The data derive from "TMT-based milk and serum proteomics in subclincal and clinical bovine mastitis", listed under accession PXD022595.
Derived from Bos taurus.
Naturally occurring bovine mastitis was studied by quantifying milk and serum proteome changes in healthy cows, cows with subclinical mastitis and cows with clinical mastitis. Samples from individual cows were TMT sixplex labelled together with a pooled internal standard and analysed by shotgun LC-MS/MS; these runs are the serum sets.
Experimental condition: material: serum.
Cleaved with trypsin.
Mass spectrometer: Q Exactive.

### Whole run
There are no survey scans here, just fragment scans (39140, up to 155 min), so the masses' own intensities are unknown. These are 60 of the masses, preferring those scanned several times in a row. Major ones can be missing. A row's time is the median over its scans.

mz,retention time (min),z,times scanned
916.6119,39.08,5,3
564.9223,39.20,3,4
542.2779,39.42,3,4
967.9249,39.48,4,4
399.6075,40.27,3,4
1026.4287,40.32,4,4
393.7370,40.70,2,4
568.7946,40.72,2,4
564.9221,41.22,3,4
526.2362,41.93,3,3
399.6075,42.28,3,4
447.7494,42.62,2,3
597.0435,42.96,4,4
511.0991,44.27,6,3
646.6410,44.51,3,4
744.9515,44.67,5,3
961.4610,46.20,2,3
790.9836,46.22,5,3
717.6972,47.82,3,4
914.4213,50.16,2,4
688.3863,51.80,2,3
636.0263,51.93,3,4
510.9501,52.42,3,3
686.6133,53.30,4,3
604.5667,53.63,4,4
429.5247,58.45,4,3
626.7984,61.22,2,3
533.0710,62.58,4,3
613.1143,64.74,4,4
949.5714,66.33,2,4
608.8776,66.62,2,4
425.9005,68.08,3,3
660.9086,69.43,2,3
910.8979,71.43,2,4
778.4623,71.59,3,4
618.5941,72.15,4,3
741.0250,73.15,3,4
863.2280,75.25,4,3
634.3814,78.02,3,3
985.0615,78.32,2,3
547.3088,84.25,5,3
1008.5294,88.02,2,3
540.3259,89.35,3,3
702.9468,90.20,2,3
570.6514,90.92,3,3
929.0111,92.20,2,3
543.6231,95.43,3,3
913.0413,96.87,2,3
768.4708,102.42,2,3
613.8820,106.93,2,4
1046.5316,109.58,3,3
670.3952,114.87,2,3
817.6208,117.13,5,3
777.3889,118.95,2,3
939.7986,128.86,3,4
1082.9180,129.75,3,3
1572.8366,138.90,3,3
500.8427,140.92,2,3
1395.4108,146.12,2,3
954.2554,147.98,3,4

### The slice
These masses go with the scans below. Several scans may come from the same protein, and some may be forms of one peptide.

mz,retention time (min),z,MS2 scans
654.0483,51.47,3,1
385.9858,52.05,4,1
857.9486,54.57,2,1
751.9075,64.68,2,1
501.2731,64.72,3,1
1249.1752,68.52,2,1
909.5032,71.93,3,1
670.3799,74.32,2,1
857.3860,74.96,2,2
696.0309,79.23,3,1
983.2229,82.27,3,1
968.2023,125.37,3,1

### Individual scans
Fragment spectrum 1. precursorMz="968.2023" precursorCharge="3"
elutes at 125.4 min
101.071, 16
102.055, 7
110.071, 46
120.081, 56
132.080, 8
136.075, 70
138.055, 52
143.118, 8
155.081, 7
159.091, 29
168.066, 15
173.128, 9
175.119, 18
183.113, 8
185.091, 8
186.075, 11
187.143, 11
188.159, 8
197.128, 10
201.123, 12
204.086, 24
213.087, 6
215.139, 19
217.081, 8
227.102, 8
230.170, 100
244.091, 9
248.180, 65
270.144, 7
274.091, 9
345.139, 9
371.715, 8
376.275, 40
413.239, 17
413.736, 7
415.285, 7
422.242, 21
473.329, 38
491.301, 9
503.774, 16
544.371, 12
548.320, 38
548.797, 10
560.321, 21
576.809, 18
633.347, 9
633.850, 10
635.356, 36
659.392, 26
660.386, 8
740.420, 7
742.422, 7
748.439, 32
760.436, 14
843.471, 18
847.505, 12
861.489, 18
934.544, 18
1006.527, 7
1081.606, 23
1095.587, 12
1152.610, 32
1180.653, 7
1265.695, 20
Assignment: [TMT6plex]-STAAVTTYAGIITDQVFSVLSGK[TMT6plex]D, 99%
Fragment assignments: 230.170 is tag ion | 136.075 is Y immonium | 120.081 is F immonium | 548.320 is y3 | 635.356 is y4 | 748.439 is y5 | 1152.610 is b10 | 659.392 is b5 | 1081.606 is y8 | 560.321 is b4 | 1265.695 is b11 | 934.544 is y7 | 861.489 is b7 | 843.471 is b7-H2O | 101.071 is Q immonium | 760.436 is b6 | 1095.587 is b9 | 847.505 is y6 | 345.139 is int(TDQ) | 491.301 is y2 | 1006.527 is b8-H2O | 742.422 is b6-H2O

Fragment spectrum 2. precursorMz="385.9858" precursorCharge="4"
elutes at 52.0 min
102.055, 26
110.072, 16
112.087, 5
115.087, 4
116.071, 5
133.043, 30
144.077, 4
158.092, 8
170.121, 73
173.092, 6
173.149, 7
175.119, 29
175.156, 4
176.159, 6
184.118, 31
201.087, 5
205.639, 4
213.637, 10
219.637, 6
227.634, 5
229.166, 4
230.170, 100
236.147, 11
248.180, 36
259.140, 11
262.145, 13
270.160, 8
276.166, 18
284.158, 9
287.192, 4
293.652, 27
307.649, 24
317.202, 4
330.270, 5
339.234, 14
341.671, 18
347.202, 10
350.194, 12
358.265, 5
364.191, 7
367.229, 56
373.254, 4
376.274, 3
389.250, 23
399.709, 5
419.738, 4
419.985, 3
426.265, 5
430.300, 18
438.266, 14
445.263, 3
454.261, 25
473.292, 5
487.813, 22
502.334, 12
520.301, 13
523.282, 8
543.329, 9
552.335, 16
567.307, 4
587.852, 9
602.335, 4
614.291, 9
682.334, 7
Assignment: [TMT6plex]-HAEDK[TMT6plex]LITR, 99%
Fragment assignments: 230.170 is tag ion | 367.229 is b1 | 184.118 is b1(2+) | 175.119 is y1 | 102.055 is E immonium | 389.250 is y3 | 487.813 is y6(2+) | 276.166 is y2 | 430.300 is y5(2+) | 341.671 is b4(2+) | 110.072 is H immonium | 552.335 is y7(2+) | 438.266 is b2 | 339.234 is a1 | 520.301 is b5(2+) | 502.334 is y4 | 259.140 is y2-NH3 | 347.202 is b5(3+) | 543.329 is y7-H2O(2+) | 284.158 is b3(2+) | 587.852 is y8(2+) | 158.092 is y1-NH3 | 682.334 is b4 | 173.092 is int(AE-CO) | 219.637 is b2(2+) | 201.087 is int(AE) | 473.292 is int(DK[TMT6plex]) | 112.087 is R-NH3 immonium | 567.307 is b3 | 602.335 is int(EDK[TMT6plex])

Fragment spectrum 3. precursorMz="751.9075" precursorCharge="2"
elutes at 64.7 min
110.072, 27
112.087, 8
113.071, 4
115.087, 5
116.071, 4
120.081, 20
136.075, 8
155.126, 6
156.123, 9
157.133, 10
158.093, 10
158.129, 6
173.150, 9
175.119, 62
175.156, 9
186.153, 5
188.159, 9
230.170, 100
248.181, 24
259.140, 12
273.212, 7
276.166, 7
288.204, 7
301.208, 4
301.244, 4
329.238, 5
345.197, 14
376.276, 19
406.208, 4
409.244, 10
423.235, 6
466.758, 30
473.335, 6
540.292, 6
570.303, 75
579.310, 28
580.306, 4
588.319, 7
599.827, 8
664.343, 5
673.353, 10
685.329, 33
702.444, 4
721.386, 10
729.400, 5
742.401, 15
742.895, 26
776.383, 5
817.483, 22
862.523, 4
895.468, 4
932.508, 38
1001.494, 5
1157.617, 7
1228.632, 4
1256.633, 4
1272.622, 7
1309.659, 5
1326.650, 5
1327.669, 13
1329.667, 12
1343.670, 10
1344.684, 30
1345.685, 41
Assignment: [TMT6plex]-DK[TMT6plex]DDFFTR at M+1, 99%
Fragment assignments: 230.170 is tag ion | 570.303 is y4 | 175.119 is y1 | 932.508 is b4 | 685.329 is y5 | 466.758 is b4(2+) | 579.310 is y7(2+) | 742.895 is parent-NH3(2+) | 817.483 is b3 | 120.081 is F immonium | 742.401 is parent-H2O(2+) | 345.197 is b1 | 259.140 is y2-NH3 | 158.093 is y1-NH3 | 112.087 is R-NH3 immonium | 588.319 is int(K[TMT6plex]DD) | 1157.617 is y7 | 276.166 is y2 | 423.235 is y3 | 540.292 is b5(2+) | 406.208 is y3-NH3

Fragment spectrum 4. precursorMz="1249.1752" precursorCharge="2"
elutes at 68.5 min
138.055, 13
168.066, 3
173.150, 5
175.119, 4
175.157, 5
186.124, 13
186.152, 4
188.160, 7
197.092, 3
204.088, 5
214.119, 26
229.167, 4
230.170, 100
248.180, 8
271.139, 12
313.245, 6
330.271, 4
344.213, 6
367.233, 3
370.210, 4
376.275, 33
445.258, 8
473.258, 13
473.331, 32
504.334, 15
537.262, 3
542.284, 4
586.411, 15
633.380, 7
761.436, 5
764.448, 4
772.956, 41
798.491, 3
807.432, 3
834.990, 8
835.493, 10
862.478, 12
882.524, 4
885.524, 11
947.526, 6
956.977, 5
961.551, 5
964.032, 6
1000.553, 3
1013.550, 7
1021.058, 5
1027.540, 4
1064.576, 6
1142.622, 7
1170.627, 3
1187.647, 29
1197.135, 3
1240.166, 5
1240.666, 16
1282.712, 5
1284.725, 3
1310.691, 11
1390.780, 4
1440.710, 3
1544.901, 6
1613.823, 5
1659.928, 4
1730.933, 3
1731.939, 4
Assignment: NVGVSFYADK[TMT6plex]PEVTQEQK[TMT6plex], 99%
Fragment assignments: 230.170 is tag ion | 772.956 is y9(2+) | 376.275 is y1 | 1187.647 is y8 | 214.119 is b2 | 1240.666 is parent-NH3(2+) | 504.334 is y2 | 186.124 is a2 | 862.478 is y5 | 271.139 is b3 | 1310.691 is b10 | 1142.622 is y16(2+) | 633.380 is y3 | 947.526 is y12(2+) | 1064.576 is y14(2+) | 1544.901 is y9 | 961.551 is y6 | 761.436 is y4 | 1021.058 is y13(2+) | 1240.166 is parent-H2O(2+) | 764.448 is y9-NH3(2+) | 370.210 is b4 | 1659.928 is y10 | 1170.627 is y8-NH3 | 197.092 is b2-NH3

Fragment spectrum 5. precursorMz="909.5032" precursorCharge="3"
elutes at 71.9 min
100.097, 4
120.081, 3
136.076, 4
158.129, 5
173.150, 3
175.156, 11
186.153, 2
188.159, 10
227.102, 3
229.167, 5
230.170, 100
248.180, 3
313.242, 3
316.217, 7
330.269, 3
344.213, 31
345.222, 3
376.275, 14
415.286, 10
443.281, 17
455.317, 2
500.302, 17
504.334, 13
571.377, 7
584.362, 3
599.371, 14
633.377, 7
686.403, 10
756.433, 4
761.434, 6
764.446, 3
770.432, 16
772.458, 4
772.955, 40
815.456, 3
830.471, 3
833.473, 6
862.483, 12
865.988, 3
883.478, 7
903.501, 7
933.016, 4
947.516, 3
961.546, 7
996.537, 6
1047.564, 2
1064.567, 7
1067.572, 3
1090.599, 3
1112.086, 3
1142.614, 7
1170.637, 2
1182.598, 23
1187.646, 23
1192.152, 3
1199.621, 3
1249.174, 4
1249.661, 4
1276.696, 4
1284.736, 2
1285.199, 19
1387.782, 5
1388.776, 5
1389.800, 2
Against scan 4, the neutral mass is about 229.15 Da heavier. Recurring here: that scan's y4, y5, y6, y8, y9(2+), y12(2+), y14(2+) and y16(2+). Moved by the same mass: that scan's b2 to 443.281, b3 to 500.302, b4 to 599.371.
Assignment: [TMT6plex]-NVGVSFYADK[TMT6plex]PEVTQEQK[TMT6plex], 99%
Fragment assignments: 230.170 is tag ion | 772.955 is y9(2+) | 344.213 is b1 | 1182.598 is b9 | 1187.646 is y8 | 500.302 is b3 | 443.281 is b2 | 770.432 is b10(2+) | 599.371 is b4 | 376.275 is y1 | 504.334 is y2 | 862.483 is y5 | 415.286 is a2 | 686.403 is b5 | 571.377 is a4 | 633.377 is y3 | 903.501 is parent-H2O(3+) | 316.217 is a1 | 1064.567 is y14(2+) | 961.546 is y6 | 1142.614 is y16(2+) | 883.478 is b12(2+) | 996.537 is b7 | 761.434 is y4 | 833.473 is b6 | 933.016 is b13(2+) | 136.076 is Y immonium | 947.516 is y12(2+) | 1067.572 is b8 | 120.081 is F immonium | 1112.086 is b16(2+) | 865.988 is y11(2+) | 227.102 is int(PE) | 1090.599 is y7 | 1192.152 is y17(2+) | 584.362 is int(K[TMT6plex]PE) | 764.446 is y9-NH3(2+) | 830.471 is y10(2+) | 815.456 is b6-H2O | 455.317 is int(K[TMT6plex]P) | 1047.564 is b15(2+)

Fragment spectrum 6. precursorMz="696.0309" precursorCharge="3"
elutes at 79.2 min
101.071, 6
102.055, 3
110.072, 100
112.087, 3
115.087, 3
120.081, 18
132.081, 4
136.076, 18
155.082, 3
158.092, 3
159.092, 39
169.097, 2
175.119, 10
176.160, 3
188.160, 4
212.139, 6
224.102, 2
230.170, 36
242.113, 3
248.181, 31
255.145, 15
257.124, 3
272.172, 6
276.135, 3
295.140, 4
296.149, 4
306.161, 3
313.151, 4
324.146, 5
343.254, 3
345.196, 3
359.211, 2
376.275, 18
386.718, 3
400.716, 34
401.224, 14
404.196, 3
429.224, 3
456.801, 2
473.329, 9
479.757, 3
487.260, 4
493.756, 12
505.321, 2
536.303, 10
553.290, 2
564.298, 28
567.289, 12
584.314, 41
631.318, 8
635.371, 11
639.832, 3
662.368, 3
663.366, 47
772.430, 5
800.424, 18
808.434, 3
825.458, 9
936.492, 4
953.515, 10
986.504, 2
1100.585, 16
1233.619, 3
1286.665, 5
Assignment: [TMT6plex]-GNYVHWFQQIPGSAPR, 75%
Fragment assignments: 110.072 is H immonium | 663.366 is b4 | 584.314 is y6 | 159.092 is W immonium | 230.170 is tag ion | 400.716 is b5(2+) | 564.298 is b3 | 800.424 is b5 | 120.081 is F immonium | 136.076 is Y immonium | 1100.585 is y10 | 255.145 is y2-NH3 | 493.756 is b6(2+) | 567.289 is b7(2+) | 635.371 is a4 | 953.515 is y9 | 536.303 is a3 | 175.119 is y1 | 825.458 is y8 | 631.318 is b8(2+) | 272.172 is y2 | 101.071 is Q immonium | 1286.665 is y11 | 324.146 is int(HW) | 772.430 is a5 | 313.151 is int(PGSA) | 936.492 is y9-NH3 | 296.149 is int(HW-CO) | 487.260 is y5 | 276.135 is int(FQ) | 257.124 is int(QQ) | 242.113 is int(PGS) | 158.092 is y1-NH3 | 808.434 is y8-NH3 | 112.087 is R-NH3 immonium | 155.082 is int(PG) | 986.504 is b6 | 169.097 is int(AP) | 224.102 is int(PGS-H2O)

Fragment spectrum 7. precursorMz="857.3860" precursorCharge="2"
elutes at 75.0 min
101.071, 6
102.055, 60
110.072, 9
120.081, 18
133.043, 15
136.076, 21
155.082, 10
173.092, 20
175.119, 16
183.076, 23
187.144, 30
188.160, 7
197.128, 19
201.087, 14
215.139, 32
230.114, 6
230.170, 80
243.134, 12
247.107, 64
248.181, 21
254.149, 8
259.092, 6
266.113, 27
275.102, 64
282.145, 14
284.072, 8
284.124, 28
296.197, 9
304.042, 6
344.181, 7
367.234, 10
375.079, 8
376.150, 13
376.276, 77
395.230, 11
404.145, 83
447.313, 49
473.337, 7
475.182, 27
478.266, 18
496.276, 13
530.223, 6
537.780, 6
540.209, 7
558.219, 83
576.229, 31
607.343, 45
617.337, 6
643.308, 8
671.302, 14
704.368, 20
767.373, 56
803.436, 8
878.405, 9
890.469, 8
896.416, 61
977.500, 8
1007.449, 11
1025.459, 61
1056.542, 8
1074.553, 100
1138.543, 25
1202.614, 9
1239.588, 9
Assignment: unknown

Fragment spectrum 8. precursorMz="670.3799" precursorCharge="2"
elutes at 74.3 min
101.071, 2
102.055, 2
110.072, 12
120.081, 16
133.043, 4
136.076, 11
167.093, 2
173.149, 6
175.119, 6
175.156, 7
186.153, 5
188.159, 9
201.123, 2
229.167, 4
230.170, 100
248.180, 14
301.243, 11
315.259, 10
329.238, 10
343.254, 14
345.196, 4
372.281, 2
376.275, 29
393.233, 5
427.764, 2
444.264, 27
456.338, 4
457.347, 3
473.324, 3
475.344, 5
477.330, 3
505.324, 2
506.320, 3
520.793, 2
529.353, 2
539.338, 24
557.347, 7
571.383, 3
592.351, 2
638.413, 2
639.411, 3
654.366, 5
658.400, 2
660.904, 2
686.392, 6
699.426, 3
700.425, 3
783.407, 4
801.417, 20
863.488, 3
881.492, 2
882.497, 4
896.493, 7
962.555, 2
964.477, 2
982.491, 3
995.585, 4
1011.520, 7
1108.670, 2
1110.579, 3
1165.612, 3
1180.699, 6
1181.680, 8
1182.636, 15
Assignment: [TMT6plex]-VDLEDYK[TMT6plex], 99%
Fragment assignments: 230.170 is tag ion | 376.275 is y1 | 444.264 is b2 | 539.338 is y2 | 801.417 is b5 | 136.076 is Y immonium | 301.243 is a1 | 329.238 is b1 | 896.493 is y5 | 1011.520 is y6 | 557.347 is b3 | 686.392 is b4 | 654.366 is y3 | 783.407 is y4 | 964.477 is b6 | 529.353 is a3 | 102.055 is E immonium | 658.400 is a4

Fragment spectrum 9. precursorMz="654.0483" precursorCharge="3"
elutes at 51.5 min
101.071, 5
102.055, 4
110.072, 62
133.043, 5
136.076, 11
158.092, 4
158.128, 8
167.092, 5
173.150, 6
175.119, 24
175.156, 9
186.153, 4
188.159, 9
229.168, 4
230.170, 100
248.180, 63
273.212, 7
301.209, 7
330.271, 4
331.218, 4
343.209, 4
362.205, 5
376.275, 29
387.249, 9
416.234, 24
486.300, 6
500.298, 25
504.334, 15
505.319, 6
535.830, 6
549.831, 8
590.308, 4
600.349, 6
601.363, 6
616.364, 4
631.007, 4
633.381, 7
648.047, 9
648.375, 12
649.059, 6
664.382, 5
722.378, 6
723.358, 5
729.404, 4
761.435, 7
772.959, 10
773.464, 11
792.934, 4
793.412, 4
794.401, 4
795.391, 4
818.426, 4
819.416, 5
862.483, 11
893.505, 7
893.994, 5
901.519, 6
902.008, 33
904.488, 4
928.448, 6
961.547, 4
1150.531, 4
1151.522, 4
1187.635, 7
Against scan 4, the neutral mass is about 537.21 Da lighter. Recurring here: scan 4's y1, y2, y3, y4, y5, y6, y8 and y9(2+).
Assignment: [TMT6plex]-ADK[TMT6plex]PEVTQEQK[TMT6plex], 99%
Fragment assignments: 230.170 is tag ion | 376.275 is y1 | 500.298 is b5(2+) | 416.234 is b2 | 504.334 is y2 | 648.375 is parent-NH3(3+) | 862.483 is y5 | 773.464 is y9(2+) iso1 | 772.959 is y9(2+) | 387.249 is b3(2+) | 648.047 is parent-H2O(3+) | 549.831 is b6(2+) | 273.212 is a1 | 301.209 is b1 | 1187.635 is y8 | 633.381 is y3 | 761.435 is y4 | 600.349 is b7(2+) | 664.382 is b8(2+) | 101.071 is Q immonium | 102.055 is E immonium | 792.934 is b10(2+) | 961.547 is y6

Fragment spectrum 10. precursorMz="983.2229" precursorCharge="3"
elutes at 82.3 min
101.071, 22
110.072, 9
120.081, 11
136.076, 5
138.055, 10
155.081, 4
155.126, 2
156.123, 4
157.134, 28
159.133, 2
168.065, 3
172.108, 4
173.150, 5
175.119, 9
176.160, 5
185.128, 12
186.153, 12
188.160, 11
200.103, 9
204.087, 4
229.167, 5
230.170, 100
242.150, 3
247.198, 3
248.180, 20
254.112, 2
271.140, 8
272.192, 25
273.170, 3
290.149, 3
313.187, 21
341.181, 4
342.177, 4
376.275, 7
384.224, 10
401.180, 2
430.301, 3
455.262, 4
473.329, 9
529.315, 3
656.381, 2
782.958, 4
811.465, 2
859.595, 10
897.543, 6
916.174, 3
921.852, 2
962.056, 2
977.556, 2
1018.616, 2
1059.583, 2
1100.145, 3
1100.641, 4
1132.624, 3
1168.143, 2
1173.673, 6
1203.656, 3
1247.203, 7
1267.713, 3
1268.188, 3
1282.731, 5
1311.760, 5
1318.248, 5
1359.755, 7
Assignment: [TMT6plex]-AIQAAFFYLEPRHAEDK[TMT6plex]LITR, 90%
Fragment assignments: 230.170 is tag ion | 101.071 is Q immonium | 120.081 is F immonium | 859.595 is y5 | 175.119 is y1 | 110.072 is H immonium | 136.076 is Y immonium | 1311.760 is y9 | 782.958 is y11(2+) | 1132.624 is y16(2+) | 430.301 is y5(2+) | 1203.656 is y18(2+) | 1168.143 is y17(2+) | 656.381 is y9(2+) | 977.556 is parent-NH3(3+)

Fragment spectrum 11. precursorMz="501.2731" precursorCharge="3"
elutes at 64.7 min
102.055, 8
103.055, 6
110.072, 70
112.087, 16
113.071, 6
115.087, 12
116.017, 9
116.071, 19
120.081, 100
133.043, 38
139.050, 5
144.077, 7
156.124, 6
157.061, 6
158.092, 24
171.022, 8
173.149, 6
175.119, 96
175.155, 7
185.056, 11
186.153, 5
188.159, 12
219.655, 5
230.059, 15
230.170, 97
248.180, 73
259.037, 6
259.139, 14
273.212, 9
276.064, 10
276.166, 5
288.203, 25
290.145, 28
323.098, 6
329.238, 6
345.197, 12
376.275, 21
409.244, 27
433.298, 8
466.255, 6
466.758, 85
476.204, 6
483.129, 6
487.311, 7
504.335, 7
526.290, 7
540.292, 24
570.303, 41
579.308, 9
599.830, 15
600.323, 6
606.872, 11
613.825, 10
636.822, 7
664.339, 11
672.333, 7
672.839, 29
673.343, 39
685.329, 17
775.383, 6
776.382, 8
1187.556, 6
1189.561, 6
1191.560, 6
Assignment: [TMT6plex]-DK[TMT6plex]DDFFTR, 99%
Fragment assignments: 120.081 is F immonium | 230.170 is tag ion | 175.119 is y1 | 466.758 is b4(2+) | 570.303 is y4 | 409.244 is b3(2+) | 158.092 is y1-NH3 | 540.292 is b5(2+) | 685.329 is y5 | 112.087 is R-NH3 immonium | 259.139 is y2-NH3 | 345.197 is b1 | 613.825 is b6(2+) | 579.308 is y7(2+) | 276.166 is y2

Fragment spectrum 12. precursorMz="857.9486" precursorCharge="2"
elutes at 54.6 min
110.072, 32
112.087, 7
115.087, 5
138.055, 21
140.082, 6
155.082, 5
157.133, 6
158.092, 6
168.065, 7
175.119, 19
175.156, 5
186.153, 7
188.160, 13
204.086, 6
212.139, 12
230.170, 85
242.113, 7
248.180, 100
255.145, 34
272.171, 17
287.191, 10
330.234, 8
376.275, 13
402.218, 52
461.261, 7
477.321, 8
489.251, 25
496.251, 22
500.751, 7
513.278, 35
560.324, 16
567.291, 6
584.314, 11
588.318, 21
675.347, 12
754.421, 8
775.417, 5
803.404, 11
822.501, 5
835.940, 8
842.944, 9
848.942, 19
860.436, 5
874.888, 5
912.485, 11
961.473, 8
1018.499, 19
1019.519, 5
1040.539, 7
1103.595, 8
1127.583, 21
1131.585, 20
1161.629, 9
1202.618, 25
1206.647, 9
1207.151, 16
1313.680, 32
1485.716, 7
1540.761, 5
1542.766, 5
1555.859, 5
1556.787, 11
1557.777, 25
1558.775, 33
Assignment: [TMT6plex]-GDSVSQGTGLAPGSPR, 99%
Fragment assignments: 230.170 is tag ion | 402.218 is b2 | 513.278 is y5 | 255.145 is y2-NH3 | 1313.680 is y14 | 489.251 is b3 | 1202.618 is b11 | 496.251 is y5-NH3 | 588.318 is b4 | 1127.583 is y12 | 1131.585 is b10 | 848.942 is parent-H2O(2+) | 175.119 is y1 | 1018.499 is b9 | 272.171 is y2 | 560.324 is a4 | 675.347 is b5 | 803.404 is b6 | 584.314 is y6 | 912.485 is y10 | 287.191 is b1 | 1103.595 is a10 | 754.421 is y8 | 961.473 is b8 | 112.087 is R-NH3 immonium | 242.113 is int(PGS) | 461.261 is a3 | 1040.539 is y11 | 158.092 is y1-NH3 | 567.291 is y6-NH3 | 155.082 is int(PG) | 860.436 is b7 | 1540.761 is b15 | 775.417 is a6

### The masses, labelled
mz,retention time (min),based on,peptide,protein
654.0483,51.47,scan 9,[TMT6plex]-ADK[TMT6plex]PEVTQEQK[TMT6plex],ORM1
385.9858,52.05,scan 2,[TMT6plex]-HAEDK[TMT6plex]LITR,ORM1
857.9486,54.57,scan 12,[TMT6plex]-GDSVSQGTGLAPGSPR,FGA
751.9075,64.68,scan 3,[TMT6plex]-DK[TMT6plex]DDFFTR at M+1,FGA
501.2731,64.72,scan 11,[TMT6plex]-DK[TMT6plex]DDFFTR,FGA
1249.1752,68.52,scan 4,NVGVSFYADK[TMT6plex]PEVTQEQK[TMT6plex],ORM1
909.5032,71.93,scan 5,[TMT6plex]-NVGVSFYADK[TMT6plex]PEVTQEQK[TMT6plex],ORM1
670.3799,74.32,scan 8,[TMT6plex]-VDLEDYK[TMT6plex],FGA
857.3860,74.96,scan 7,not assigned,-
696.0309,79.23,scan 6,[TMT6plex]-GNYVHWFQQIPGSAPR (uncertain),-
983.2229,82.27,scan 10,[TMT6plex]-AIQAAFFYLEPRHAEDK[TMT6plex]LITR,ORM1
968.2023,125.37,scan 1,[TMT6plex]-STAAVTTYAGIITDQVFSVLSGK[TMT6plex]D,APOC2

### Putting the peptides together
- Scans 2, 4, 5, 9 and 10: 4 peptides of Alpha-1-acid glycoprotein (ORM1, Q3SZR3). These scans cover residues 62-82 and 140-157 of its 202 residues.
- Scans 3, 8, 11 and 12: 3 peptides of Fibrinogen alpha chain (FGA, P02672). These scans cover residues 195-201, 275-290 and 509-516 of its 615 residues.